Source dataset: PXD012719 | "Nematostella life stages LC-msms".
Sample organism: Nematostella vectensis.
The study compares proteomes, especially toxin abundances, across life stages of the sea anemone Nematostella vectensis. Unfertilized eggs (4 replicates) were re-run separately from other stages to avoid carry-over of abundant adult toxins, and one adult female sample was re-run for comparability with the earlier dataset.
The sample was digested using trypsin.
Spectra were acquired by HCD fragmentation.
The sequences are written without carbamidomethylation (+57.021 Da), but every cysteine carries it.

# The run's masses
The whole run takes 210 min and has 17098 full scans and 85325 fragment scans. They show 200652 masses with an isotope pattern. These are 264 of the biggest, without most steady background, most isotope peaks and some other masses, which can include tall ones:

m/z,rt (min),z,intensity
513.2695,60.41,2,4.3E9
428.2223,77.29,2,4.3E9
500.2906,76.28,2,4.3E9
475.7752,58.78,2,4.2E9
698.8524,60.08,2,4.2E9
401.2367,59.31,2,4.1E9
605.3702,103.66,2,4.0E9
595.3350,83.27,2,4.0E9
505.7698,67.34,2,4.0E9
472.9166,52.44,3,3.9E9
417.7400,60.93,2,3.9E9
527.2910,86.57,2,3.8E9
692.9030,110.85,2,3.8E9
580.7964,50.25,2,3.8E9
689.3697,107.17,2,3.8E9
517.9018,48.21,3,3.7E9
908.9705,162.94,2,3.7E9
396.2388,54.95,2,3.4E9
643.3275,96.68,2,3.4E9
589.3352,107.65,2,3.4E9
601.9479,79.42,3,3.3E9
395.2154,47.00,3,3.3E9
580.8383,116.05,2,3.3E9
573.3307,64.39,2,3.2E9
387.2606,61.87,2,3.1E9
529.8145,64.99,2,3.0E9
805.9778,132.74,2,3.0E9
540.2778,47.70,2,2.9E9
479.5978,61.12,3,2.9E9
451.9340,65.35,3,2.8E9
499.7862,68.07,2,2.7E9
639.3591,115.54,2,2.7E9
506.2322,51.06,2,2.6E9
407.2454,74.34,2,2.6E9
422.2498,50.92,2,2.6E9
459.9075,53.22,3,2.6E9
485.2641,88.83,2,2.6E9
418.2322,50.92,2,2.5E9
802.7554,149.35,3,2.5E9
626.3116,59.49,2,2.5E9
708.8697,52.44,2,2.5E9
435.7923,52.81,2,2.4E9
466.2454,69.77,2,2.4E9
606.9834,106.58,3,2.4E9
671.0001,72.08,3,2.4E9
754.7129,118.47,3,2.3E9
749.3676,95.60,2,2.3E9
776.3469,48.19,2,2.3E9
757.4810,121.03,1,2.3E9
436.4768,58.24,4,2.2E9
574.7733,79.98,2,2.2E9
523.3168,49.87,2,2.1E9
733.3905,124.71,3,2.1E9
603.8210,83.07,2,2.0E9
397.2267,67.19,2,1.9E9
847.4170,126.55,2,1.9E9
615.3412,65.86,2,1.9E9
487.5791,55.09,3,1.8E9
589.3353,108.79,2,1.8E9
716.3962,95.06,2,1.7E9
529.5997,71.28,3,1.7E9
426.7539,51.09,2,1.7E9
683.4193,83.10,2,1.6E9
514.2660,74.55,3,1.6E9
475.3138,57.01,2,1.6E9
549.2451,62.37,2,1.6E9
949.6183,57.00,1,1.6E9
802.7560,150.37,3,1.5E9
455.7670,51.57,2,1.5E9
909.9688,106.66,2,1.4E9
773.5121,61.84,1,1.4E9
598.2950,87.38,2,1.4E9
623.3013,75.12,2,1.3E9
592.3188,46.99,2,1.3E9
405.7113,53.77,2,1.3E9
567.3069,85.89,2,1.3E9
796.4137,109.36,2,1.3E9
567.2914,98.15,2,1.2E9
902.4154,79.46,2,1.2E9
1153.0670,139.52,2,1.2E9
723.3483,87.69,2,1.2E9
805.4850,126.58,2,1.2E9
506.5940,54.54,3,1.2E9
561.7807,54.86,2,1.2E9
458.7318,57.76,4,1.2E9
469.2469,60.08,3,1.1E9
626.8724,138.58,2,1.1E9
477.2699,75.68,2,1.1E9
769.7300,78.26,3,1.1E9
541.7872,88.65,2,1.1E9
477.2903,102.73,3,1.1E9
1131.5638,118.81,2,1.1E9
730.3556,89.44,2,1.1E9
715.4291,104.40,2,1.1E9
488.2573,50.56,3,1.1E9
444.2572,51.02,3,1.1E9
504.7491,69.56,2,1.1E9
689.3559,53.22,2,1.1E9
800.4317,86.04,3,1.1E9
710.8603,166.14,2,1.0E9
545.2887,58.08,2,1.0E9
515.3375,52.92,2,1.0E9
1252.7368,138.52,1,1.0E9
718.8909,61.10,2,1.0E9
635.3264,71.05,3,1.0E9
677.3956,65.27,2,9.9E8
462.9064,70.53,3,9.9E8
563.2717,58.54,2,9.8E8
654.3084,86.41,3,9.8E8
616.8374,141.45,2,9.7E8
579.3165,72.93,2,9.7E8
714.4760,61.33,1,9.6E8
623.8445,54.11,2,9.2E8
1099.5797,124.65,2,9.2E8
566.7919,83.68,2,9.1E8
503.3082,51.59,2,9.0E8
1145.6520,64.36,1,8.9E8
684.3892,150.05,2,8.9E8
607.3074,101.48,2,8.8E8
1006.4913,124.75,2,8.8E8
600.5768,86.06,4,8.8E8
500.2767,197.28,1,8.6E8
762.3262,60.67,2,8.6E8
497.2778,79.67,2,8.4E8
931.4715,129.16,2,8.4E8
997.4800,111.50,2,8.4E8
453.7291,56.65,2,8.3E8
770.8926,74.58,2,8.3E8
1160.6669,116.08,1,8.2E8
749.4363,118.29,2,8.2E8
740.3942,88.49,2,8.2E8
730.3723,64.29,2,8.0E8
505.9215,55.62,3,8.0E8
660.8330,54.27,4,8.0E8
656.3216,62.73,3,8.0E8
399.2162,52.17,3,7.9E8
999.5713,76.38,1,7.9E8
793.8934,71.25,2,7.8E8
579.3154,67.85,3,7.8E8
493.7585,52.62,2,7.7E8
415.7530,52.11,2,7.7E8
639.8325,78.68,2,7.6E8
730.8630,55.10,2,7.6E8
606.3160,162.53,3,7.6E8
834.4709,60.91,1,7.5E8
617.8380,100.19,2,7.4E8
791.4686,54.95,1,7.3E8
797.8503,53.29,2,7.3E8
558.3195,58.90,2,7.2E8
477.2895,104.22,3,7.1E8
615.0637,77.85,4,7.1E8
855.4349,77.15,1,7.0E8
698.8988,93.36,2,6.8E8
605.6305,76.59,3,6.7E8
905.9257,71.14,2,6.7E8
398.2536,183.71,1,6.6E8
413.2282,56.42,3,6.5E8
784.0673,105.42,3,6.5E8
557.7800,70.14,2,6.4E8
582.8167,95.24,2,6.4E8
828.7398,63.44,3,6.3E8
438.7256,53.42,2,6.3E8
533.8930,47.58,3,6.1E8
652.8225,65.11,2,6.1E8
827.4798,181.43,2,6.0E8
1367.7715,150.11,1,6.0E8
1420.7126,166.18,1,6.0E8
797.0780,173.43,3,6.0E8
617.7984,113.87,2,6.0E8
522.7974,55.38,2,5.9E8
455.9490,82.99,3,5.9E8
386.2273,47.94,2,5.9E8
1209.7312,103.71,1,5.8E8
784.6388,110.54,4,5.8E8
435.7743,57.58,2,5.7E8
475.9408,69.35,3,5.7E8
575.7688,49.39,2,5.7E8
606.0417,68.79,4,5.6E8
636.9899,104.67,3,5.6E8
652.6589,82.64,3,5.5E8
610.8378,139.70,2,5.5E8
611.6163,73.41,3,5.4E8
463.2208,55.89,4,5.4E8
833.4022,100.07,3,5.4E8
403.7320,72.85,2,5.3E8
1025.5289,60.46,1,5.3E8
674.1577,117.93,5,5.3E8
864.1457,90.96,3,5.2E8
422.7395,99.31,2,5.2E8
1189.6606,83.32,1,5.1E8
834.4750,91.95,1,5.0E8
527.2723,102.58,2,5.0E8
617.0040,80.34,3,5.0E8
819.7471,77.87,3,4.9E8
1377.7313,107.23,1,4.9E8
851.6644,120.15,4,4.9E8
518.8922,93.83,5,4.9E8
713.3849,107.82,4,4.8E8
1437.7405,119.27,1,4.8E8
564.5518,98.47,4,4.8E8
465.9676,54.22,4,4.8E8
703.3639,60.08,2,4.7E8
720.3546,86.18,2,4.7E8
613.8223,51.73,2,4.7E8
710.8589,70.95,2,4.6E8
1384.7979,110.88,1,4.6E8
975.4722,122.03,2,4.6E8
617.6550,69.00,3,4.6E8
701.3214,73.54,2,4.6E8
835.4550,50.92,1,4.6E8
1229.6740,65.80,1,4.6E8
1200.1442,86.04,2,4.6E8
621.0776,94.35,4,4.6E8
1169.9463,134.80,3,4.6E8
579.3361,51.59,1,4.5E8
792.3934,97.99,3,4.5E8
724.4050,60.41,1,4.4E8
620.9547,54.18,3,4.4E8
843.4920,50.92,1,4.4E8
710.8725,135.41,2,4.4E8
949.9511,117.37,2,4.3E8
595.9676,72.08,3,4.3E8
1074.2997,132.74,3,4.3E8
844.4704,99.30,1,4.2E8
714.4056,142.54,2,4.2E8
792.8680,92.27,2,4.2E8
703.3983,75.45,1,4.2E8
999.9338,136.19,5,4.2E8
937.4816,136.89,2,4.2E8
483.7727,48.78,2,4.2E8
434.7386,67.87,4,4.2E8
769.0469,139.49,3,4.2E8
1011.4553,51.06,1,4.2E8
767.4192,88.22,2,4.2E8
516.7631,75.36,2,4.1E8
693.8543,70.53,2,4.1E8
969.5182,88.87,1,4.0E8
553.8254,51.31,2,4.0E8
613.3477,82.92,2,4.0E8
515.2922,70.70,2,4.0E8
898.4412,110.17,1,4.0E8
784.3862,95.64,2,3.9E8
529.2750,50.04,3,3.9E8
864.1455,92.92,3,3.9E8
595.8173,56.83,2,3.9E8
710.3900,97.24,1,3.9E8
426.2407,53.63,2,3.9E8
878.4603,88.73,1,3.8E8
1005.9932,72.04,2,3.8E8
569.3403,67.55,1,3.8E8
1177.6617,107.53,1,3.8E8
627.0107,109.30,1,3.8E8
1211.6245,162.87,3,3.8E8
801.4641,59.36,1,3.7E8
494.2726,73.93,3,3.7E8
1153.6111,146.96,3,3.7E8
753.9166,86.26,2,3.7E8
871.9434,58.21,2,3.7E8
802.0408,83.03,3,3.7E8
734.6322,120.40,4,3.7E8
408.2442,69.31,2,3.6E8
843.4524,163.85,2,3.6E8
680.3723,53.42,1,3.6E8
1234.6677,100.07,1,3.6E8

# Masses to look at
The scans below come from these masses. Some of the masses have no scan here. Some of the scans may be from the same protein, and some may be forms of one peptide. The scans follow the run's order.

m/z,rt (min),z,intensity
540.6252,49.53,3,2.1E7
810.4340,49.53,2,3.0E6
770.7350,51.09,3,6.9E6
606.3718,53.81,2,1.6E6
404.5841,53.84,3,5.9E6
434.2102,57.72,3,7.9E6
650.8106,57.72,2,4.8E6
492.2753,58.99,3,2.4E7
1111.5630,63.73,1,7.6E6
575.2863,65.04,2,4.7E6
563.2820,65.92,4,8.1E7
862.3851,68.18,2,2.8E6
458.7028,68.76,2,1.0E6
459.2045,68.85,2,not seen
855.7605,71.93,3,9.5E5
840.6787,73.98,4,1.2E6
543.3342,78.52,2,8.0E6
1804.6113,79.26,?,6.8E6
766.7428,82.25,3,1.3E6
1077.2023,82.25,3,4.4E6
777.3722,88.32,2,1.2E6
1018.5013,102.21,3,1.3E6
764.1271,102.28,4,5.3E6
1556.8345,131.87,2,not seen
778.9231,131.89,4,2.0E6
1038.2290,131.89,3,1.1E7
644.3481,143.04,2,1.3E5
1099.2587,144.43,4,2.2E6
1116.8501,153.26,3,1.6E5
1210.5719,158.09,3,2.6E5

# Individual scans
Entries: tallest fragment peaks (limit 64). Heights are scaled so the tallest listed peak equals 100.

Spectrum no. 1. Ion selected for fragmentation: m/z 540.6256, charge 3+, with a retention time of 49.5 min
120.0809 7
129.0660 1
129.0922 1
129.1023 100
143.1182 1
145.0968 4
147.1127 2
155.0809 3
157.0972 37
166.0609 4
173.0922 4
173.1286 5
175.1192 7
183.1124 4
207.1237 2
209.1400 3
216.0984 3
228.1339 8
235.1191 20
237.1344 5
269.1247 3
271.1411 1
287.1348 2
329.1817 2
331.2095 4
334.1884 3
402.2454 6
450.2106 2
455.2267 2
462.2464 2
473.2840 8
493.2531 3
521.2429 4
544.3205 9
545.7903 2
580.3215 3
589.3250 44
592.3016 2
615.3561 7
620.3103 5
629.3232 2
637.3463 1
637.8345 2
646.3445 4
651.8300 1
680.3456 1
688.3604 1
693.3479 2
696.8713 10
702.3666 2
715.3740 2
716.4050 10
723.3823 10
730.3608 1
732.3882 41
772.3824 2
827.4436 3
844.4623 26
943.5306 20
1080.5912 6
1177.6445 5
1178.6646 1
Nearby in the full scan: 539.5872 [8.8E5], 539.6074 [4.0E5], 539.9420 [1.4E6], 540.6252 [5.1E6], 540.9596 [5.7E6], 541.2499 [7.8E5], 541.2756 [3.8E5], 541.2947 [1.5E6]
Ion assignments: y1 +R 175.1192, y3 +GV 331.2095, y4 +A 402.2454, y5 +A 473.2840, y6 +A 544.3205, y7 +A 615.3561, y8 +T 716.4050, y9 +Q 844.4623, y10 +V 943.5306, y11 +H 1080.5912, y12 +P 1177.6445, y12^2+ 589.3250, y13^2+ +N 646.3445, y14^2+ +T 696.8713, y15^2+ +A 732.3882, b2 +GV 157.0972, b3 +A 228.1339, b4 +T 329.1817, b16^2+ 723.3823, y9-NH3 827.4436, y12-H2O^2+ 580.3215, y13-H2O^2+ 637.3463, y13-NH3^2+ 637.8345, y14-NH3^2+ 688.3604, a2 129.1023, internal-AG 129.0660, internal-AT-CO 145.0968, internal-AT-H2O 155.0809, internal-AT 173.0922, internal-PH-CO 207.1237, internal-HV-CO 209.1400, internal-TN 216.0984, internal-PH 235.1191, internal-HV 237.1344, internal-ATN-H2O 269.1247, internal-AAAG 271.1411, internal-ATN 287.1348, internal-PHV 334.1884, internal-TNPH 450.2106, internal-PHVQ 462.2464
Call: GVATNPHVQTAAAAGVR - 0.99
Source protein: Secretory carrier-associated membrane protein (NEMVEDRAFT_v1g218524, A7SWE3)

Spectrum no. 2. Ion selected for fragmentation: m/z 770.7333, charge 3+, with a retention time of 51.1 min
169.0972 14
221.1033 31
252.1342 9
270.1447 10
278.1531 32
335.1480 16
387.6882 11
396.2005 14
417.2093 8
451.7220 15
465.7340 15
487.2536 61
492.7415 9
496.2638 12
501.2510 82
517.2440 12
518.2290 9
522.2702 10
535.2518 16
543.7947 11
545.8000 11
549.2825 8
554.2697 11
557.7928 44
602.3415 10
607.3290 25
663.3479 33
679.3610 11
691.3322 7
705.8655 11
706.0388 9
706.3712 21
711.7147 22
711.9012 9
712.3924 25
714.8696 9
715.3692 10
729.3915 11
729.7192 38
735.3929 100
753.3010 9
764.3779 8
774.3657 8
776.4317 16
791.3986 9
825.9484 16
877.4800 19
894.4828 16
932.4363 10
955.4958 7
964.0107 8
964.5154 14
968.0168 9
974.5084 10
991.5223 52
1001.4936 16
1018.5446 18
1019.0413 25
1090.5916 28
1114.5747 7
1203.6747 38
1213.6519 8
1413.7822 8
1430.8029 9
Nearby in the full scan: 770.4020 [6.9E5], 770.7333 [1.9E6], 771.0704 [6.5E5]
Ion assignments: y10^2+ 549.2825, b9 1001.4936, b10 +I 1114.5747, b11 +V 1213.6519
Call: ELSTNEEVVIVGGSHRDQKGR - 0.30
Source protein: Fukutin-related protein (NEMVEDRAFT_v1g247892, A7SX58), if the peptide is right

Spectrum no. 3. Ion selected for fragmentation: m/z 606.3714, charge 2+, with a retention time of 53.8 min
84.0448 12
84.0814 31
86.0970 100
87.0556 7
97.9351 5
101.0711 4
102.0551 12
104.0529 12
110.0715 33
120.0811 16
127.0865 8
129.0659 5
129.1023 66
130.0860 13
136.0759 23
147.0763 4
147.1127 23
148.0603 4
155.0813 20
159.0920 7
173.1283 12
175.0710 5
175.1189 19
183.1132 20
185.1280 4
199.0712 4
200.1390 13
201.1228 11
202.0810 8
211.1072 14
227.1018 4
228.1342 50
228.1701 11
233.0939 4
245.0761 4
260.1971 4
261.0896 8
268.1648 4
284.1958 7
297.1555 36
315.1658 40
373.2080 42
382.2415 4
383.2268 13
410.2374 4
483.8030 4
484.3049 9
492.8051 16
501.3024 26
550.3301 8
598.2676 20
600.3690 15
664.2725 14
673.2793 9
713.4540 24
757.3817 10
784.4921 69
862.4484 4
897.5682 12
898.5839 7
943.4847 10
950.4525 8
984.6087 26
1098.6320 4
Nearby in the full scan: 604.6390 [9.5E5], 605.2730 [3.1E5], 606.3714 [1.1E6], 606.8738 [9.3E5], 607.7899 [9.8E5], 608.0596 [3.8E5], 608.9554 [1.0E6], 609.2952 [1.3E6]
Ion assignments: y1 +K 147.1127, y3 +PE 373.2080, y4 +K 501.3024, y5 +V 600.3690, y6 +L 713.4540, y7 +A 784.4921, y8 +I 897.5682, y9 +S 984.6087, y9^2+ 492.8051, b2 +LN 228.1342, b3 +S 315.1658, y1-H2O 129.1023, y1-NH3 130.0860, y9-H2O^2+ 483.8030, b2-NH3 211.1072, b3-H2O 297.1555, b4-H2O 410.2374, a2 200.1390, internal-SI-CO 173.1283, internal-SI-H2O 183.1132, internal-IA 185.1280, internal-SI 201.1228, internal-NS 202.0810, internal-PE 227.1018, internal-VK 228.1701, internal-ALV 284.1958, E-H2O immonium 84.0448, K-NH3 immonium 84.0814, L/I immonium 86.0970, N immonium 87.0556, E immonium 102.0551
Call: LNSIALVKPEK - 0.99
Source protein: Programmed cell death protein 5 (NEMVEDRAFT_v1g165764, A7S2W2)

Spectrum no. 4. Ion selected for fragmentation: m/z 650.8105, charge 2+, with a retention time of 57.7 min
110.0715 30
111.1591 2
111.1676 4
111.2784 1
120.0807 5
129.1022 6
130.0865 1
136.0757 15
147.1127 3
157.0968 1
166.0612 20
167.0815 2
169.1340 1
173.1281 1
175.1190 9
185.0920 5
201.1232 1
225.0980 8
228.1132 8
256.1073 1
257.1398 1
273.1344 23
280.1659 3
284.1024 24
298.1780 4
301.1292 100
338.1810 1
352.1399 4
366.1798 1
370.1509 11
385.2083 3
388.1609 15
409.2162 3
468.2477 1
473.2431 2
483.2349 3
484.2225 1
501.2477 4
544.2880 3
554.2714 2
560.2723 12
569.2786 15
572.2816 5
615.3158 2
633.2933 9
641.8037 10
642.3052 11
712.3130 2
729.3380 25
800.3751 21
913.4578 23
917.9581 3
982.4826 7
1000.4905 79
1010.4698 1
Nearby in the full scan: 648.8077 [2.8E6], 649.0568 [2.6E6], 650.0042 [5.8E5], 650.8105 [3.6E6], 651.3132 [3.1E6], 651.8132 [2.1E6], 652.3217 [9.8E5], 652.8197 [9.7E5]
Ion assignments: y1 +R 175.1190, y2 +Y 338.1810, y5 +PMY 729.3380, y7 +LA 913.4578, y8 +S 1000.4905, y9^2+ +H 569.2786, b2 +YH 301.1292, b3 +S 388.1609, b4 +L 501.2477, b5 +A 572.2816, b7 +PM 800.3751, y3-NH3 484.2225, y5-NH3 712.3130, y8-H2O 982.4826, y9-H2O^2+ 560.2723, b3-H2O 370.1509, b4-H2O 483.2349, b5-H2O 554.2714, a2 273.1344, a5 544.2880, precursor-H2O^2+ 641.8037, internal-SL-CO 173.1281, internal-SL 201.1232, internal-HS 225.0980, internal-HSLA 409.2162, H immonium 110.0715, Y immonium 136.0757, precursor-H2O^2+ iso1 642.3052
Call: YHSLAPMYYR - 0.99
Source protein: small monomeric GTPase (NEMVEDRAFT_v1g158216, A7RG79)

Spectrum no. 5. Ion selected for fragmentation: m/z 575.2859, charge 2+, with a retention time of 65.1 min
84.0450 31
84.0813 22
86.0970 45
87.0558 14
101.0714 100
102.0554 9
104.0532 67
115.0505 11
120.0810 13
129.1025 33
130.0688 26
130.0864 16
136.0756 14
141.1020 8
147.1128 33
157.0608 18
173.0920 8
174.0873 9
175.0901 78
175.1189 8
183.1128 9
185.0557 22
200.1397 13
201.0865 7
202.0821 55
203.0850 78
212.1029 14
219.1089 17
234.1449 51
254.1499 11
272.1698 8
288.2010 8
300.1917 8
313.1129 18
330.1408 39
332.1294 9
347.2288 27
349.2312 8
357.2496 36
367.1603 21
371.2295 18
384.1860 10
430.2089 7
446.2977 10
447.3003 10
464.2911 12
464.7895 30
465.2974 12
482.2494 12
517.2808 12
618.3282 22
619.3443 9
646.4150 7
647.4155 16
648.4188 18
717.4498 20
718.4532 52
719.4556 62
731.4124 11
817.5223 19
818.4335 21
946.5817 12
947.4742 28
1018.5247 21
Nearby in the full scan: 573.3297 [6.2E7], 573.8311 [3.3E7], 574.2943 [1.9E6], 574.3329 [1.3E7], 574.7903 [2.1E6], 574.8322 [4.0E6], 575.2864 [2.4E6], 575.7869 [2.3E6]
Ion assignments: y1 +K 147.1128, y3 +PL 357.2496, y4 +C 517.2808, y5 +T 618.3282, y6 +L 731.4124, y9 +AES 1018.5247, b2 +MA 203.0850, b3 +E 332.1294, y1-H2O 129.1025, y1-NH3 130.0864, a2 175.0901, E-H2O immonium 84.0450, K-NH3 immonium 84.0813, L/I immonium 86.0970, E immonium 102.0554, M immonium 104.0532
Call: MAESLTCPLK - 0.99
Source protein: Xaa-Pro dipeptidyl-peptidase C-terminal domain-containing protein (NEMVEDRAFT_v1g136834, A7SXL0)

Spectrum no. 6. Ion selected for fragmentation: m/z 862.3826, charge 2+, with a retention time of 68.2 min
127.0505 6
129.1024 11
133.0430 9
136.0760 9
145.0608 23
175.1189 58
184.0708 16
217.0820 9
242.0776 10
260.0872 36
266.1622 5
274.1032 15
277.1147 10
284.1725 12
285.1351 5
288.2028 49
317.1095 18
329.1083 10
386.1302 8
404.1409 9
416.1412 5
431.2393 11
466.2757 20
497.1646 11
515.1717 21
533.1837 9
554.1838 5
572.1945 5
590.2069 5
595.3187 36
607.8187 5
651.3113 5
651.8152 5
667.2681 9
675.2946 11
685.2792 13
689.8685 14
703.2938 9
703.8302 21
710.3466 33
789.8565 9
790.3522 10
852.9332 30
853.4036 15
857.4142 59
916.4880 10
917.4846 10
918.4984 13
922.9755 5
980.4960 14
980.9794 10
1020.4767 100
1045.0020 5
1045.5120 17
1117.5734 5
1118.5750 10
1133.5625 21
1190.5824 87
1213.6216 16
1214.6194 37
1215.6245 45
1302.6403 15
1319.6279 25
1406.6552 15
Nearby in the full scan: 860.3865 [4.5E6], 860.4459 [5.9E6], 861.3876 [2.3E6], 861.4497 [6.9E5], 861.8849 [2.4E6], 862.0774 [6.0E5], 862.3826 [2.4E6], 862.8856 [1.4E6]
Ion assignments: y1 +R 175.1189, y3 +YK 466.2757, y4 +E 595.3187, y5 +D 710.3466, y6 +F 857.4142, y7 +Y 1020.4767, y8 +L 1133.5625, y9 +G 1190.5824, y10 +E 1319.6279, y11 +S 1406.6552, y11^2+ 703.8302, y13^2+ +GD 789.8565, b2 +GS 145.0608, b4 +GD 317.1095, b5 +S 404.1409, b6 +E 533.1837, b7 +G 590.2069, b8 +L 703.2938, y10-H2O^2+ 651.3113, b2-H2O 127.0505, b3-H2O 184.0708, b5-H2O 386.1302, b6-H2O 515.1717, b7-H2O 572.1945, b8-H2O 685.2792, a8 675.2946, internal-SE 217.0820, internal-SGD-H2O 242.0776, internal-SGD 260.0872, internal-SEG 274.1032, Y immonium 136.0760, y10-H2O^2+ iso1 651.8152, y13^2+ iso1 790.3522
Call: GSGDSEGLYFDEYKR picked at isotope +1 - 0.99
Source protein: Xaa-Pro dipeptidyl-peptidase C-terminal domain-containing protein (NEMVEDRAFT_v1g136834, A7SXL0)

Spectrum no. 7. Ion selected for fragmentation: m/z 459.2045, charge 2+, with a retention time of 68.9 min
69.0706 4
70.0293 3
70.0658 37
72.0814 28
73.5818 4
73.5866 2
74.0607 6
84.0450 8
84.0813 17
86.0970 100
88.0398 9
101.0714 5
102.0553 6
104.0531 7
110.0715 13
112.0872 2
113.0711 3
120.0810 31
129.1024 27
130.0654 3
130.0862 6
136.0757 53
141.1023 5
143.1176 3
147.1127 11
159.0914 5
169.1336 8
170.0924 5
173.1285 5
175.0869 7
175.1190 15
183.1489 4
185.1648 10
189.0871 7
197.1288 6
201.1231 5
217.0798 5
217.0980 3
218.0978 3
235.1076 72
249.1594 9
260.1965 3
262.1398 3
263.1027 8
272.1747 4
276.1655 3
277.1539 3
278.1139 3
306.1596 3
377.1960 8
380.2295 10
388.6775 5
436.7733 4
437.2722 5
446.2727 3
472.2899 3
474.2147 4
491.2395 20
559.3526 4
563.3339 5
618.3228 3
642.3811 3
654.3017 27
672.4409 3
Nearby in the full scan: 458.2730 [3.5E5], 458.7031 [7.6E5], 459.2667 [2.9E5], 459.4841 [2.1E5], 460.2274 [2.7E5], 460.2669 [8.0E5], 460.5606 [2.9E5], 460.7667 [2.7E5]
Ion assignments: y1 +R 175.1190, y2 +M 306.1596, y3 +A 377.1960, y4 +N 491.2395, y5 +Y 654.3017, b2 +DF 263.1027, y4-NH3 474.2147, a1 88.0398, a2 235.1076, M immonium 104.0531, R-NH3 immonium 112.0872, F immonium 120.0810, Y immonium 136.0757
Call: DFYNAMR picked at isotope +1 - 0.98
Source protein: 2-hydroxyacyl-CoA lyase 2 (NEMVEDRAFT_v1g168076, A7S9N4)

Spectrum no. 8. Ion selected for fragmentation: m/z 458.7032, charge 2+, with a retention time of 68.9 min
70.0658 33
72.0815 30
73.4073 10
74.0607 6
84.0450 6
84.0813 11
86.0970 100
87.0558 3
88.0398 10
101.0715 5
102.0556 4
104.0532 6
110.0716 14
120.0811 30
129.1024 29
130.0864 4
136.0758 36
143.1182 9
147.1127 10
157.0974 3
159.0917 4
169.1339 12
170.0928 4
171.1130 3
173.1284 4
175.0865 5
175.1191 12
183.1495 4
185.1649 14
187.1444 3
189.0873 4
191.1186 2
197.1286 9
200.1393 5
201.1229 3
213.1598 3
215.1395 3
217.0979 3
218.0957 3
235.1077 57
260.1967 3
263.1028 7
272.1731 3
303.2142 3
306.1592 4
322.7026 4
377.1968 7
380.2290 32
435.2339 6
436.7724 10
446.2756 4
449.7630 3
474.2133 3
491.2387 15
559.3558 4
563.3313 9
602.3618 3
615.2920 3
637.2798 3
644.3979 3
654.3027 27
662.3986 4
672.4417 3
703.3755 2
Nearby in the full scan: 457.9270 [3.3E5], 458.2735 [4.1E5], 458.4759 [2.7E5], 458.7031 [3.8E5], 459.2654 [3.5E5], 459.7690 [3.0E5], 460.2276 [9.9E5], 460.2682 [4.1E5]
Ion assignments: y1 +R 175.1191, y2 +M 306.1592, y3 +A 377.1968, y4 +N 491.2387, y5 +Y 654.3027, b2 +DF 263.1028, y4-NH3 474.2133, y5-NH3 637.2798, a1 88.0398, a2 235.1077, N immonium 87.0558, M immonium 104.0532, F immonium 120.0811, Y immonium 136.0758
Call: DFYNAMR - 0.99
Source protein: 2-hydroxyacyl-CoA lyase 2 (NEMVEDRAFT_v1g168076, A7S9N4)

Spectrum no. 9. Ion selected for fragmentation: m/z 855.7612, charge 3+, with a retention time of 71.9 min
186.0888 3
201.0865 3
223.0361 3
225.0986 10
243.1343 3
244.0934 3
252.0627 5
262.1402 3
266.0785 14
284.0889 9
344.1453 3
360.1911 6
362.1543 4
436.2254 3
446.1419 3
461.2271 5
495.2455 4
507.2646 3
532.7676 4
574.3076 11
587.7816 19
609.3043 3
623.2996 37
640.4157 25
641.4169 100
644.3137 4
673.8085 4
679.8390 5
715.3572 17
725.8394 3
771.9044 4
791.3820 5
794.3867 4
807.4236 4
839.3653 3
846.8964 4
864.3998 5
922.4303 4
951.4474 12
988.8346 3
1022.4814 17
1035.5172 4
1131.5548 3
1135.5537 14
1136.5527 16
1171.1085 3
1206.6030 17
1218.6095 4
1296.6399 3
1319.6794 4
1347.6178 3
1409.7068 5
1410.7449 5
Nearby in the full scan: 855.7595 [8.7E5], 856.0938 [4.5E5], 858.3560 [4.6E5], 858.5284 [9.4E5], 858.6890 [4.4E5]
Ion assignments: y5 507.2646, y6 +H 644.3137, y8 +GY 864.3998, y9 +S 951.4474, y10 +A 1022.4814, y11 +L 1135.5537, y12 +A 1206.6030, y13 +I 1319.6794, b2 +SH 225.0986, b3 +H 362.1543, b4 +V 461.2271, b5 +I 574.3076, b9^2+ 495.2455, b11^2+ +GQ 587.7816, b12^2+ +A 623.2996, b13^2+ +I 679.8390, b14^2+ +A 715.3572, b15^2+ +L 771.9044, b16^2+ +A 807.4236, b3-H2O 344.1453, internal-AN 186.0888, internal-NE 244.0934, y11 iso1 1136.5527
Call: SHHVITANEGQAIALASGYHMATGK picked at isotope +1 - 0.99
Source protein: 2-hydroxyacyl-CoA lyase 2 (NEMVEDRAFT_v1g168076, A7S9N4)

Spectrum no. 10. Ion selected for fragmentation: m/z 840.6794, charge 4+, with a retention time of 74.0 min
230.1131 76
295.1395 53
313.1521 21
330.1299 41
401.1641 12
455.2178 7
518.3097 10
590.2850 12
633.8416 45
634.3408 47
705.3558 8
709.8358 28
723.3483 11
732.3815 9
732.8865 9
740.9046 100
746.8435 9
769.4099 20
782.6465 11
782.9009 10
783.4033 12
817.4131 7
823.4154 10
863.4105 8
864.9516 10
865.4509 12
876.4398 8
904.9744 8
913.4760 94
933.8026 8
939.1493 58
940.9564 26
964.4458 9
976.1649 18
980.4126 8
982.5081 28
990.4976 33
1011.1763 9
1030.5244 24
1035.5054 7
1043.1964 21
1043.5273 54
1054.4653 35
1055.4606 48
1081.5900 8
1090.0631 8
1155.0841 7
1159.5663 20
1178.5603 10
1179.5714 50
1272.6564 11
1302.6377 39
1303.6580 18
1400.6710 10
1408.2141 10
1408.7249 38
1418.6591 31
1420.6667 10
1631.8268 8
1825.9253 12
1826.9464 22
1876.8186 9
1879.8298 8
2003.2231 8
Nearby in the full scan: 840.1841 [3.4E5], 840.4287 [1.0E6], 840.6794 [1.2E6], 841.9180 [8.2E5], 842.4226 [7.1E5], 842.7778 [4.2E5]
Ion assignments: y8 1030.5244, y9 +E 1159.5663, y10 +I 1272.6564, y13 +PYV 1631.8268, y14^2+ +P 864.9516, y15 +P 1825.9253, y15^2+ 913.4760, y24^2+ 1408.2141, y24^3+ 939.1493, y27^3+ +PSQ 1043.1964, y27^4+ 782.6465, b2 +TQ 230.1131, b21-H2O^2+ 1155.0841, internal-QPS-H2O 295.1395, internal-QPS 313.1521, y27^4+ iso1 782.9009, y14^2+ iso1 865.4509, y27^3+ iso1 1043.5273, y24^2+ iso1 1408.7249
Call: TQPSQPAVLQTHQDPPPYVIENEQENLRK picked at isotope +3 - 0.80 or TQPSQPAVLQTHQ(deam)DPPPYVIENEQENLRK picked at isotope +2 - 0.05
The 1 Da shift has two readings: isotope or deamidation.
Source protein: Secretory carrier-associated membrane protein (NEMVEDRAFT_v1g218524, A7SWE3)

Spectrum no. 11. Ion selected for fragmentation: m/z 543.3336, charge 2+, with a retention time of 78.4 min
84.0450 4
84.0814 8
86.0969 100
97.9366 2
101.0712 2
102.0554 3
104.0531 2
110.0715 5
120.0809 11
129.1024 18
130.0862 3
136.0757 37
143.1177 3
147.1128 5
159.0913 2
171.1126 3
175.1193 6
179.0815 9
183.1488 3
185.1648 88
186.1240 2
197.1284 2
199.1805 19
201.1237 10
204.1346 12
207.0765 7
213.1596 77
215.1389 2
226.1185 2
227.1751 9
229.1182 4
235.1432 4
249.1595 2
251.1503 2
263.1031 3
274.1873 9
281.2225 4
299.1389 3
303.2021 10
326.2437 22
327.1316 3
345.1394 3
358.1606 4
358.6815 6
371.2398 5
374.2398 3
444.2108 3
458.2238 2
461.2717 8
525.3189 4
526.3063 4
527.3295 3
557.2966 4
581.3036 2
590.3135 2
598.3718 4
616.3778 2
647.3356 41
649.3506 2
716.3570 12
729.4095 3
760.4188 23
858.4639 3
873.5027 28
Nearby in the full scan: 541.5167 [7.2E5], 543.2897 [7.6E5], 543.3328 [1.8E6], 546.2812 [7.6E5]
Ion assignments: y1 +K 147.1128, y2 +G 204.1346, y3 +V 303.2021, y4 +A 374.2398, y5 +S 461.2717, y6 +E 590.3135, y7 +G 647.3356, y8 +L 760.4188, y9 +L 873.5027, b2 +LV 213.1596, b3 +L 326.2437, y1-H2O 129.1024, y1-NH3 130.0862, y2-H2O 186.1240, a2 185.1648, internal-LG-CO 143.1177, internal-LG 171.1126, internal-LL-CO 199.1805, internal-LL 227.1751, internal-GESA 345.1394, E-H2O immonium 84.0450, K-NH3 immonium 84.0814, L/I immonium 86.0969, E immonium 102.0554
Call: LVLLGESAVGK - 0.99
Source protein: small monomeric GTPase (NEMVEDRAFT_v1g158216, A7RG79)
Likely also present: DIEMAGVPVR (2+), giving y1 175.1193, b2 229.1182, y2 274.1873, b3 358.1606, y3 371.2398, y5 527.3295, y7 729.4095

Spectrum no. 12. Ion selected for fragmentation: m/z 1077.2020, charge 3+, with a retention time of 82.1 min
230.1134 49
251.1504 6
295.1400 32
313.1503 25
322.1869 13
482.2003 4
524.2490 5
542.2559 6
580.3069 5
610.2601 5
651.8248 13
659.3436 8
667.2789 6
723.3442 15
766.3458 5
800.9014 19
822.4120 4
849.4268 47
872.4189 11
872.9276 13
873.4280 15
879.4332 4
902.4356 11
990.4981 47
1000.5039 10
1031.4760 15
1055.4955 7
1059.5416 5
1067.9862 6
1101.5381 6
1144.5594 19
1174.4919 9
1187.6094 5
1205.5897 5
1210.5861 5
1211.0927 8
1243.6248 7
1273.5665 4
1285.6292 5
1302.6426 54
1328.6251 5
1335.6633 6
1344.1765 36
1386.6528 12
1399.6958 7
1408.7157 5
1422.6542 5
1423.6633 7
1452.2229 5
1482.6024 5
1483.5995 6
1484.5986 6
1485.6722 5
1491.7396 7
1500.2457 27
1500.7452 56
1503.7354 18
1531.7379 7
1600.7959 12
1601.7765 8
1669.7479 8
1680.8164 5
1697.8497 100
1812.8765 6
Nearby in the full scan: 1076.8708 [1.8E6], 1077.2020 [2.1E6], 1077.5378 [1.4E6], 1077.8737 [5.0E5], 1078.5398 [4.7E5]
Ion assignments: y5 659.3436, y7 +NE 902.4356, y8 +E 1031.4760, y9 +I 1144.5594, y10 +V 1243.6248, y12 +PY 1503.7354, y13 +P 1600.7959, y13^2+ 800.9014, y14 +P 1697.8497, y14^2+ 849.4268, y15 +D 1812.8765, y20^2+ 1210.5861, y23^2+ +PAV 1344.1765, y26^2+ +PSQ 1500.2457, y26^3+ 1000.5039, b2 +TQ 230.1134, b5 +PSQ 542.2559, b14 1531.7379, b23^2+ 1285.6292, y14-NH3 1680.8164, y23-NH3^2+ 1335.6633, y26-NH3^2+ 1491.7396, b5-H2O 524.2490, b13-NH3 1399.6958, internal-QPS-H2O 295.1400, internal-QPS 313.1503, internal-THQD 482.2003, internal-PSQPAV 580.3069, y20^2+ iso1 1211.0927, y26^2+ iso1 1500.7452
Call: TQPSQPAVLQTHQDPPPYVIENEQENLR picked at isotope +1 - 0.90
Source protein: Secretory carrier-associated membrane protein (NEMVEDRAFT_v1g218524, A7SWE3)

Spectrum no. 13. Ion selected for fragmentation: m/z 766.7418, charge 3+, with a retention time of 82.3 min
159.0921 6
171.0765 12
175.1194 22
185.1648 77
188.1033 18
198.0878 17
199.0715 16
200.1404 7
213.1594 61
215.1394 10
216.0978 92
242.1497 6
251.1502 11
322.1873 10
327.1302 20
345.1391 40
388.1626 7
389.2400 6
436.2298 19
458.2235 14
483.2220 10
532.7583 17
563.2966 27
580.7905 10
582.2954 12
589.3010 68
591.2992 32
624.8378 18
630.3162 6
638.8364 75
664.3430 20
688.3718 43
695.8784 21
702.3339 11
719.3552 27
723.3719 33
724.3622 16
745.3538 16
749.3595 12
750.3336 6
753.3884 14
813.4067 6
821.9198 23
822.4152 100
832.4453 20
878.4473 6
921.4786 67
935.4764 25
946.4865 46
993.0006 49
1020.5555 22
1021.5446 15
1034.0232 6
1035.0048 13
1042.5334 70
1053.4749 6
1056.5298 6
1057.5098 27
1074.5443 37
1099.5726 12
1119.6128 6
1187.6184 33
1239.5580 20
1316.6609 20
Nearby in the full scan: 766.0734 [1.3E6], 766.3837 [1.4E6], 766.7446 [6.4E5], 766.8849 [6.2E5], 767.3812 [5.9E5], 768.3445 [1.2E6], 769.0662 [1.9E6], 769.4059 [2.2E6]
Ion assignments: y1 +R 175.1194, y5 563.2966, y6 +T 664.3430, y8 +GT 822.4152, y9 +V 921.4786, y10 +V 1020.5555, y11 +V 1119.6128, y13^2+ +RD 695.8784, y14^2+ +D 753.3884, y15^2+ +H 821.9198, y16^2+ +L 878.4473, y17^2+ +N 935.4764, y18^2+ +D 993.0006, y19^2+ +V 1042.5334, b2 +VL 213.1594, b10^2+ 589.3010, b11^2+ +V 638.8364, b12^2+ +V 688.3718, y15-NH3^2+ 813.4067, y19-NH3^2+ 1034.0232, b10-NH3^2+ 580.7905, b11-NH3^2+ 630.3162, a2 185.1648, internal-LH 251.1502
Call: VLVDNLHDRDVVVGTTGMLSR picked at isotope +2 - 0.99
Source protein: 2-hydroxyacyl-CoA lyase 2 (NEMVEDRAFT_v1g168076, A7S9N4)

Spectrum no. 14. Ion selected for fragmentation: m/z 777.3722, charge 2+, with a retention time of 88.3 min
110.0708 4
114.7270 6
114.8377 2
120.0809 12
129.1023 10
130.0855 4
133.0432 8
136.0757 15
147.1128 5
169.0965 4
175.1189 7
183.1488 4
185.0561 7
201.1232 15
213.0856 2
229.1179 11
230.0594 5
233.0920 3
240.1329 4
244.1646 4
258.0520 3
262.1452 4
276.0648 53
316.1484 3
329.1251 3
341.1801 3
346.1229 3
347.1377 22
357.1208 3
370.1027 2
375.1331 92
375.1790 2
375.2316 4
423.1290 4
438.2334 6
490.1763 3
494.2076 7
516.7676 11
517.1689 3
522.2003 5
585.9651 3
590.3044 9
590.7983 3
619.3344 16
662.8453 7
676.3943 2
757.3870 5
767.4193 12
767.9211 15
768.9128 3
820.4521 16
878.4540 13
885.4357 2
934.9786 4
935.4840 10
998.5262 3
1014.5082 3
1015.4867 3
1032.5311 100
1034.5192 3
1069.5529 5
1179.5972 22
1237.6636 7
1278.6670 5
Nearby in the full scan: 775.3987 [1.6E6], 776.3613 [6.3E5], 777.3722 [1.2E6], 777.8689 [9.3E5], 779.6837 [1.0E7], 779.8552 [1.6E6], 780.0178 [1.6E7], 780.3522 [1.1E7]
Ion assignments: y1 +R 175.1189, y3 +IS 375.2316, y6 +STL 676.3943, y8 +GS 820.4521, y9 +D 935.4840, y10 +P 1032.5311, y10^2+ 516.7676, y11 +F 1179.5972, y11^2+ 590.3044, y12 +V 1278.6670, b2 +CD 276.0648, b3 +V 375.1331, b4 +F 522.2003, b2-H2O 258.0520, b3-H2O 357.1208, a1 133.0432, a3 347.1377, a4 494.2076, internal-IS 201.1232, internal-PD 213.0856, F immonium 120.0809
Call: CDVFPDGSSTLISR - 0.90
Source protein: Xaa-Pro dipeptidyl-peptidase C-terminal domain-containing protein (NEMVEDRAFT_v1g136834, A7SXL0)

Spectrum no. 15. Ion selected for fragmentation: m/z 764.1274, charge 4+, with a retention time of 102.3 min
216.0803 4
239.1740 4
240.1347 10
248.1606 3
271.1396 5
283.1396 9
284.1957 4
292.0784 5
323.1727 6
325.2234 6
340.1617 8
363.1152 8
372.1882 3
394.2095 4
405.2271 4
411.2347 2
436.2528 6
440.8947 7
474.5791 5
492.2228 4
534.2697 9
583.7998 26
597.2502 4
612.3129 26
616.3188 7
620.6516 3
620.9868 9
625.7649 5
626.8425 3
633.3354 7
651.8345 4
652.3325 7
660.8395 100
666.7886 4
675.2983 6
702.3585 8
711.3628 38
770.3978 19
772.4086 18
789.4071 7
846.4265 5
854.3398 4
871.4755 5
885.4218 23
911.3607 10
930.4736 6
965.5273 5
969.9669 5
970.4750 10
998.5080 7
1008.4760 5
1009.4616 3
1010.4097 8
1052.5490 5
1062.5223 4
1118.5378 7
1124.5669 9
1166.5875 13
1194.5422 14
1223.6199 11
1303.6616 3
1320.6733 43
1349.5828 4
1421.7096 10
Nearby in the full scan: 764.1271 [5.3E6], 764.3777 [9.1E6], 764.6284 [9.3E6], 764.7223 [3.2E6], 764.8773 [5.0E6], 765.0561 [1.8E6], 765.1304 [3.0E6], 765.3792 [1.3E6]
Ion assignments: y3 +VMR 405.2271, y4 +E 534.2697, y5 +V 633.3354, y6 +H 770.3978, y7 +D 885.4218, y8 +I 998.5080, y10 +PA 1166.5875, y10^2+ 583.7998, y11 +G 1223.6199, y11^2+ 612.3129, y12 +P 1320.6733, y12^2+ 660.8395, y12^3+ 440.8947, y13 +T 1421.7096, y13^2+ 711.3628, y13^3+ 474.5791, y15^2+ +GV 789.4071, y16^2+ +N 846.4265, y18^2+ +PA 930.4736, y18^3+ 620.6516, b3 +AIV 284.1957, b9 1008.4760, b10 +W 1194.5422, y12-H2O^2+ 651.8345, y12-NH3^2+ 652.3325, y13-H2O^2+ 702.3585, internal-NGV 271.1396, internal-PAN 283.1396, internal-PGPA 323.1727, internal-PANG 340.1617, internal-NGVT 372.1882, internal-PGPAI 436.2528, internal-PWSHCW 854.3398
Call: AIVGPWSHCWPANGVTPGPAIDHVEVMR - 0.99
Source protein: Xaa-Pro dipeptidyl-peptidase C-terminal domain-containing protein (NEMVEDRAFT_v1g136834, A7SXL0)

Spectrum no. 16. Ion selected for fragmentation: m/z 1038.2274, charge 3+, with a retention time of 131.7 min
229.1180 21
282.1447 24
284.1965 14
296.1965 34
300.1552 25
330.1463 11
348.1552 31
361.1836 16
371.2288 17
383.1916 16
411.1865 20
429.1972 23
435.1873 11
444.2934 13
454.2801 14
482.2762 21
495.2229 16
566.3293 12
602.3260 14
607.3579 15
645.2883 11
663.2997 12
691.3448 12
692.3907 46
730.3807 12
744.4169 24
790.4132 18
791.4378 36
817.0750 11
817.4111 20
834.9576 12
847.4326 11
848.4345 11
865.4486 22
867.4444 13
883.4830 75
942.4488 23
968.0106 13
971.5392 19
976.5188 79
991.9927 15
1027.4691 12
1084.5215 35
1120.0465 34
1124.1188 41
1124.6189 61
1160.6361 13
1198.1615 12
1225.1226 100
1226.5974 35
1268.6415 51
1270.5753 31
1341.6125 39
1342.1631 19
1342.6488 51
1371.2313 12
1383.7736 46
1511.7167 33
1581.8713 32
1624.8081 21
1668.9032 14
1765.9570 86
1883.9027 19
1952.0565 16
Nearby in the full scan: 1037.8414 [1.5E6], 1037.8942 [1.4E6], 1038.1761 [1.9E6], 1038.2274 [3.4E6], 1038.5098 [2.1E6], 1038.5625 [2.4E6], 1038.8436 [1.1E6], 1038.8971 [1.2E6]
Ion assignments: y4 444.2934, y5 +Y 607.3579, y6 +H 744.4169, y8 +NI 971.5392, y12 1383.7736, y12^2+ 692.3907, y14 +PT 1581.8713, y14^2+ 791.4378, y15 +S 1668.9032, y15^2+ 834.9576, y16 +P 1765.9570, y16^2+ 883.4830, y17 +W 1952.0565, y17^2+ 976.5188, y20^2+ +PVV 1124.1188, y24^2+ 1371.2313, b3 +LAV 284.1965, b4 +S 371.2288, b8 865.4486, b11 +PVV 1160.6361, y17-NH3^2+ 968.0106, b8-H2O 847.4326, internal-PSP 282.1447, internal-PVV 296.1965, internal-TPT 300.1552, internal-PSY-H2O 330.1463, internal-PSY 348.1552, internal-PSPT 383.1916, internal-SPSY 435.1873, internal-PVVW 482.2762, internal-PSYF 495.2229, internal-PSYFPV 691.3448, b8-H2O iso1 848.4345, y20^2+ iso1 1124.6189
Call: LAVSPSYFPVVWPSPTPTTLNIHYGVLR picked at isotope +1 - 0.90
Source protein: Xaa-Pro dipeptidyl-peptidase C-terminal domain-containing protein (NEMVEDRAFT_v1g136834, A7SXL0)

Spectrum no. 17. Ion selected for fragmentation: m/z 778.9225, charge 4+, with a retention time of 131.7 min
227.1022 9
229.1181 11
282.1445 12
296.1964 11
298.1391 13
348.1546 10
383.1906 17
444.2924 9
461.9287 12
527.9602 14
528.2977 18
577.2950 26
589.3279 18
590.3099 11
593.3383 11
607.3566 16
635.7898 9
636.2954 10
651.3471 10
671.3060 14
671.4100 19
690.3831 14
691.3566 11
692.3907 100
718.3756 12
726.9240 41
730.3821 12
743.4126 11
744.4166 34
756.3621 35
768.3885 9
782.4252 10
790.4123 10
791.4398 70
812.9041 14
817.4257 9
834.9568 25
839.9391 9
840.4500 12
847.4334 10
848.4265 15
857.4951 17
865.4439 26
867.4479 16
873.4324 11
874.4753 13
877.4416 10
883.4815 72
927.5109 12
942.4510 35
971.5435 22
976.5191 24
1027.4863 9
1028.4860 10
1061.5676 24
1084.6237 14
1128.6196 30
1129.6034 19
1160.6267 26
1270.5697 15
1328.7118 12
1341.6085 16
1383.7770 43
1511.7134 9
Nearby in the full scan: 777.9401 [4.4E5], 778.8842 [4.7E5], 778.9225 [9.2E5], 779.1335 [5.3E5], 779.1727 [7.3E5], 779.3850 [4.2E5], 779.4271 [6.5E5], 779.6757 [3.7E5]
Ion assignments: y4 444.2924, y5 +Y 607.3566, y6 +H 744.4166, y7 +I 857.4951, y8 +N 971.5435, y9 +L 1084.6237, y10^2+ +T 593.3383, y12 +PT 1383.7770, y12^2+ 692.3907, y12^3+ 461.9287, y14^2+ +PT 791.4398, y14^3+ 527.9602, y15^2+ +S 834.9568, y16^2+ +P 883.4815, y16^3+ 589.3279, y17^2+ +W 976.5191, y17^3+ 651.3471, b7 718.3756, b8 +F 865.4439, b10 +PV 1061.5676, b11 +V 1160.6267, y14-H2O^2+ 782.4252, y16-H2O^2+ 874.4753, b8-H2O 847.4334, b12-H2O 1328.7118, a7 690.3831, internal-PSP 282.1445, internal-PVV 296.1964, internal-PSY 348.1546, internal-PSPT 383.1906, y14^3+ iso1 528.2977
Call: LAVSPSYFPVVWPSPTPTTLNIHYGVLR picked at isotope +1 - 0.99
Source protein: Xaa-Pro dipeptidyl-peptidase C-terminal domain-containing protein (NEMVEDRAFT_v1g136834, A7SXL0)

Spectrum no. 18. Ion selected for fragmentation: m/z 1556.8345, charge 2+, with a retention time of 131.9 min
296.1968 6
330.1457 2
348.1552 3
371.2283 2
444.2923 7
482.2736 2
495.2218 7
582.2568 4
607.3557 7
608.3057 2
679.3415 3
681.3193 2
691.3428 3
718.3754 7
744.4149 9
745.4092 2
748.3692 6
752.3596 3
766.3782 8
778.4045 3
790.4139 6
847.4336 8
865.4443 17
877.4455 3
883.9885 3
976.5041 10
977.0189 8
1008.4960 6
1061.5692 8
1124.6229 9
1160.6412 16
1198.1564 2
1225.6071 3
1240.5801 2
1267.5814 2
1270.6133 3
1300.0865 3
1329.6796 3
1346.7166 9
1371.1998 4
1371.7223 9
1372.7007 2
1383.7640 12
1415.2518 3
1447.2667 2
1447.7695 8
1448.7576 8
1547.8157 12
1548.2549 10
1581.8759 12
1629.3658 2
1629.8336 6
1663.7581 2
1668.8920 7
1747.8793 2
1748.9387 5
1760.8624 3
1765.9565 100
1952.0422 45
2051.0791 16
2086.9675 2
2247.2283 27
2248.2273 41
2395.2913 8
Ion assignments: y4 444.2923, y5 +Y 607.3557, y6 +H 744.4149, y12 1383.7640, y14 +PT 1581.8759, y15 +S 1668.8920, y16 +P 1765.9565, y17 +W 1952.0422, y18 +V 2051.0791, y20 +PV 2247.2283, b4 371.2283, b7 +PSY 718.3754, b8 +F 865.4443, b10 +PV 1061.5692, b11 +V 1160.6412, b12 +W 1346.7166, y16-NH3 1748.9387, b8-H2O 847.4336, precursor-NH3^2+ 1547.8157, internal-PVV 296.1968, internal-PSY-H2O 330.1457, internal-PSY 348.1552, internal-PVVW 482.2736, internal-PSYF 495.2218, internal-PSYFPV 691.3428, y20 iso1 2248.2273
Call: LAVSPSYFPVVWPSPTPTTLNIHYGVLR picked at isotope +1 - 0.90
Source protein: Xaa-Pro dipeptidyl-peptidase C-terminal domain-containing protein (NEMVEDRAFT_v1g136834, A7SXL0)

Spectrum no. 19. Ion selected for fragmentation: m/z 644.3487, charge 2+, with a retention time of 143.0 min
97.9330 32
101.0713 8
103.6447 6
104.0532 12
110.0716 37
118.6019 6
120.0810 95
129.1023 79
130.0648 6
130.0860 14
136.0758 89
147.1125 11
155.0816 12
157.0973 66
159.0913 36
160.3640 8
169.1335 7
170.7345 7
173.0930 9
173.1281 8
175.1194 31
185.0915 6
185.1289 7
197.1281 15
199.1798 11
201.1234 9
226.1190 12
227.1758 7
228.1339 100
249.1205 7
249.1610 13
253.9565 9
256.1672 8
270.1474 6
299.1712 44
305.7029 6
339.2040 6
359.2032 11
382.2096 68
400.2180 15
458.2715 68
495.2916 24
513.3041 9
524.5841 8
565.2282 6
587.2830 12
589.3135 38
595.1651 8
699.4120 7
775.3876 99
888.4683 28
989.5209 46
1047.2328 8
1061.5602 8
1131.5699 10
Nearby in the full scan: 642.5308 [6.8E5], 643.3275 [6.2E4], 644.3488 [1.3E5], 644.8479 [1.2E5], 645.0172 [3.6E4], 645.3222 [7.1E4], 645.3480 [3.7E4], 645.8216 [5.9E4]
Ion assignments: y1 +R 175.1194, y4 +PSV 458.2715, y5 +M 589.3135, y6 +W 775.3876, y7 +L 888.4683, y8 +T 989.5209, b1 +(carb)-L 157.0973, b2 +A 228.1339, b3 +A 299.1712, b4 +T 400.2180, b5 +L 513.3041, b4-H2O 382.2096, b5-H2O 495.2916, a1 129.1023, internal-AT-H2O 155.0816, internal-AT 173.0930, internal-PS 185.0915, M immonium 104.0532, W immonium 159.0913
Call: (carb)-LAATLWMPSVR - 0.90
Source protein: Xaa-Pro dipeptidyl-peptidase C-terminal domain-containing protein (NEMVEDRAFT_v1g136834, A7SXL0)

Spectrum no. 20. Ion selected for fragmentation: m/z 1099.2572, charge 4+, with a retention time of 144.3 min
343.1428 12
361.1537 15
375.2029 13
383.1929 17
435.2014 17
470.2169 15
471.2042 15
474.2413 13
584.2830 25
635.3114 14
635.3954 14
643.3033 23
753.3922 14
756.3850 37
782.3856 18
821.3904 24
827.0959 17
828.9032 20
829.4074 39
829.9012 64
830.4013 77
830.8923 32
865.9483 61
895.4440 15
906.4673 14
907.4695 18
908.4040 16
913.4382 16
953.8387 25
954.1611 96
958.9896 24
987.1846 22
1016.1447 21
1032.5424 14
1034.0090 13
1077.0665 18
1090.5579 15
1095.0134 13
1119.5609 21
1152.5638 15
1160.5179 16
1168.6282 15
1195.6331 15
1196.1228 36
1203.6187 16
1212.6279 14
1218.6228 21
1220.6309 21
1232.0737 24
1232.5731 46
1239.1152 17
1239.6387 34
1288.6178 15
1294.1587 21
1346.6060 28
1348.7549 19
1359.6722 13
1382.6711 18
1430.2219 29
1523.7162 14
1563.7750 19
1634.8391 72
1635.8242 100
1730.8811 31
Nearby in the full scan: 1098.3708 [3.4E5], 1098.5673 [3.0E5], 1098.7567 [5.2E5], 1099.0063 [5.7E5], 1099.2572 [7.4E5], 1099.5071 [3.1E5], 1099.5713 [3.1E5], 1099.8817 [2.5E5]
Ion assignments: y3 +CQK 435.2014, y5 +SL 635.3114, y6 +F 782.3856, y8 +HL 1032.5424, y9 +S 1119.5609, y10 +V 1218.6228, y15 1730.8811, y15^2+ 865.9483, y16^2+ +W 958.9896, y20^2+ 1232.0737, y21^2+ +I 1288.6178, b4 471.2042, b5 +L 584.2830, b10 1160.5179, b11 +W 1346.6060, b15^2+ 908.4040, internal-SLC-H2O 343.1428, internal-SLC 361.1537, y20^2+ iso1 1232.5731
Call: MPQNLSDMKDWPGEWICEEQWPSTNIVSHLFSLCQK picked at isotope +3 - 0.85
Source protein: Xaa-Pro dipeptidyl-peptidase C-terminal domain-containing protein (NEMVEDRAFT_v1g136834, A7SXL0)

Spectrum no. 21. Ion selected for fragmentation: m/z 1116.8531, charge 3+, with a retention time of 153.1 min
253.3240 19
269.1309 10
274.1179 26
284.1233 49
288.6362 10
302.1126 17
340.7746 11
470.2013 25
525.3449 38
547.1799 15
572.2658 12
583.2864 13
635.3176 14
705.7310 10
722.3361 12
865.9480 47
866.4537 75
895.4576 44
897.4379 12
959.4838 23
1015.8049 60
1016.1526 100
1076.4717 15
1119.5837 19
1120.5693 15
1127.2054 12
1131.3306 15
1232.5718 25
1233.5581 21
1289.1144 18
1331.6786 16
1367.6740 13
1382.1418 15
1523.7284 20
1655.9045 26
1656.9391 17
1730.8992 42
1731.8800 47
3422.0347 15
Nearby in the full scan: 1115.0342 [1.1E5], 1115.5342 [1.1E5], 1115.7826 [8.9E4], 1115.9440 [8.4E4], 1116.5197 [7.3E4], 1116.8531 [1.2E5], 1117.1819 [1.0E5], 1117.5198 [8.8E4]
Ion assignments: y5 635.3176, y7 +LF 895.4576, y9 +SH 1119.5837, y15 1731.8800, y15^2+ 866.4537, y16^2+ +W 959.4838, y20^2+ 1232.5718, y21^2+ +I 1289.1144, y22^2+ +W 1382.1418, y25^2+ +PGE 1523.7284, b2 +DW 302.1126, a2 274.1179, internal-PGE 284.1233, internal-CEEQ 547.1799, internal-PGEWI 583.2864
Call: DWPGEWICEEQWPSTN(deam)IVSHLFSLCQK picked at isotope +1 - 0.80 or DWPGEWICEEQ(deam)WPSTNIVSHLFSLCQK picked at isotope +1 - 0.05
Source protein: Xaa-Pro dipeptidyl-peptidase C-terminal domain-containing protein (NEMVEDRAFT_v1g136834, A7SXL0)

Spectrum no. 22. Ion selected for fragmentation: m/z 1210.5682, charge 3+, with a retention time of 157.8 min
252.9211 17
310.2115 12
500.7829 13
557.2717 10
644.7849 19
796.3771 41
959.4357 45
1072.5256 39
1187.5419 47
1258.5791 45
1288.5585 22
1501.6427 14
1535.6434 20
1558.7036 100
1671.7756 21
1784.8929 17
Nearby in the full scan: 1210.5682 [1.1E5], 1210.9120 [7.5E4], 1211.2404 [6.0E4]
Ion assignments: y6 796.3771, y7 +Y 959.4357, y8 +L 1072.5256, y9 +D 1187.5419, y10 +A 1258.5791, y13 +GGW 1558.7036, y14 +I 1671.7756, y15 +L 1784.8929, b11 1288.5585, b11^2+ 644.7849, b13 +SC 1535.6434, internal-PVL 310.2115
Call: HASICEDFSQISCPVLLIGGWADLYTNCVFR picked at isotope +1 - 0.90
Source protein: Xaa-Pro dipeptidyl-peptidase C-terminal domain-containing protein (NEMVEDRAFT_v1g136834, A7SXL0)

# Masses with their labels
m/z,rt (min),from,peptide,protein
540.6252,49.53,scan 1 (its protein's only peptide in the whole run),GVATNPHVQTAAAAGVR,Secretory carrier-associated membrane protein (A7SWE3) (rests on one peptide)
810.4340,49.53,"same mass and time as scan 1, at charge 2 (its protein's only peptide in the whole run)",GVATNPHVQTAAAAGVR,Secretory carrier-associated membrane protein (A7SWE3) (rests on one peptide)
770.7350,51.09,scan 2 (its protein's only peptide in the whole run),ELSTNEEVVIVGGSHRDQKGR (only a guess),"Fukutin-related protein (A7SX58), if the peptide is right (rests on one peptide)"
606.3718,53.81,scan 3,LNSIALVKPEK,Programmed cell death protein 5 (A7S2W2)
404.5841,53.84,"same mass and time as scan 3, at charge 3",LNSIALVKPEK,Programmed cell death protein 5 (A7S2W2)
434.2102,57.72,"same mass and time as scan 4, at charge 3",YHSLAPMYYR,small monomeric GTPase (A7RG79)
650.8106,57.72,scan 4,YHSLAPMYYR,small monomeric GTPase (A7RG79)
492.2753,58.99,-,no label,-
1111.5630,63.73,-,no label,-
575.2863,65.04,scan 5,MAESLTCPLK,Xaa-Pro dipeptidyl-peptidase C-terminal domain-containing protein (A7SXL0)
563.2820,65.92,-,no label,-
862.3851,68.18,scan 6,GSGDSEGLYFDEYKR picked at isotope +1,Xaa-Pro dipeptidyl-peptidase C-terminal domain-containing protein (A7SXL0)
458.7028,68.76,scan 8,DFYNAMR,2-hydroxyacyl-CoA lyase 2 (A7S9N4)
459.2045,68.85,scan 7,DFYNAMR picked at isotope +1,2-hydroxyacyl-CoA lyase 2 (A7S9N4)
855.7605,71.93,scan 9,SHHVITANEGQAIALASGYHMATGK picked at isotope +1,2-hydroxyacyl-CoA lyase 2 (A7S9N4)
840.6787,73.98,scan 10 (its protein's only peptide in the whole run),TQPSQPAVLQTHQDPPPYVIENEQENLRK picked at isotope +3 (uncertain),Secretory carrier-associated membrane protein (A7SWE3) (rests on one peptide)
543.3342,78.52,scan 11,LVLLGESAVGK,small monomeric GTPase (A7RG79)
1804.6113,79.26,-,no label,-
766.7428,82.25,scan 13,VLVDNLHDRDVVVGTTGMLSR picked at isotope +2,2-hydroxyacyl-CoA lyase 2 (A7S9N4)
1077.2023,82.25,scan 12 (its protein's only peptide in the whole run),TQPSQPAVLQTHQDPPPYVIENEQENLR picked at isotope +1,Secretory carrier-associated membrane protein (A7SWE3) (rests on one peptide)
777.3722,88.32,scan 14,CDVFPDGSSTLISR,Xaa-Pro dipeptidyl-peptidase C-terminal domain-containing protein (A7SXL0)
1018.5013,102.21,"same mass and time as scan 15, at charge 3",AIVGPWSHCWPANGVTPGPAIDHVEVMR,Xaa-Pro dipeptidyl-peptidase C-terminal domain-containing protein (A7SXL0)
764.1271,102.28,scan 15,AIVGPWSHCWPANGVTPGPAIDHVEVMR,Xaa-Pro dipeptidyl-peptidase C-terminal domain-containing protein (A7SXL0)
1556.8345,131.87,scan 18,LAVSPSYFPVVWPSPTPTTLNIHYGVLR picked at isotope +1,Xaa-Pro dipeptidyl-peptidase C-terminal domain-containing protein (A7SXL0)
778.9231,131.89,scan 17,LAVSPSYFPVVWPSPTPTTLNIHYGVLR picked at isotope +1,Xaa-Pro dipeptidyl-peptidase C-terminal domain-containing protein (A7SXL0)
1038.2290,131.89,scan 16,LAVSPSYFPVVWPSPTPTTLNIHYGVLR picked at isotope +1,Xaa-Pro dipeptidyl-peptidase C-terminal domain-containing protein (A7SXL0)
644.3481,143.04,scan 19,(carb)-LAATLWMPSVR,Xaa-Pro dipeptidyl-peptidase C-terminal domain-containing protein (A7SXL0)
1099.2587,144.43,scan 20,MPQNLSDMKDWPGEWICEEQWPSTNIVSHLFSLCQK picked at isotope +3,Xaa-Pro dipeptidyl-peptidase C-terminal domain-containing protein (A7SXL0)
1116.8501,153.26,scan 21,DWPGEWICEEQWPSTN(deam)IVSHLFSLCQK picked at isotope +1 (uncertain),Xaa-Pro dipeptidyl-peptidase C-terminal domain-containing protein (A7SXL0)
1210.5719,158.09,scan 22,HASICEDFSQISCPVLLIGGWADLYTNCVFR picked at isotope +1,Xaa-Pro dipeptidyl-peptidase C-terminal domain-containing protein (A7SXL0)

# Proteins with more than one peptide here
- Scans 1, 10 and 12: 3 peptides of Secretory carrier-associated membrane protein (NEMVEDRAFT_v1g218524, A7SWE3). These scans cover residues 68-96 and 319-335 of its 341 residues.
- Scans 4 and 11: 2 peptides of small monomeric GTPase (NEMVEDRAFT_v1g158216, A7RG79). These scans cover residues 24-34 and 83-92 of its 216 residues.
- Scans 5, 6, 14, 15, 16, 17, 18, 19, 20, 21 and 22: 9 peptides of Xaa-Pro dipeptidyl-peptidase C-terminal domain-containing protein (NEMVEDRAFT_v1g136834, A7SXL0). These scans cover residues 20-30, 79-93, 223-291, 320-355, 448-461 and 507-534 of its 536 residues.
- Scans 7, 8, 9 and 13: 3 peptides of 2-hydroxyacyl-CoA lyase 2 (NEMVEDRAFT_v1g168076, A7S9N4). These scans cover residues 78-84, 113-137 and 263-283 of its 450 residues.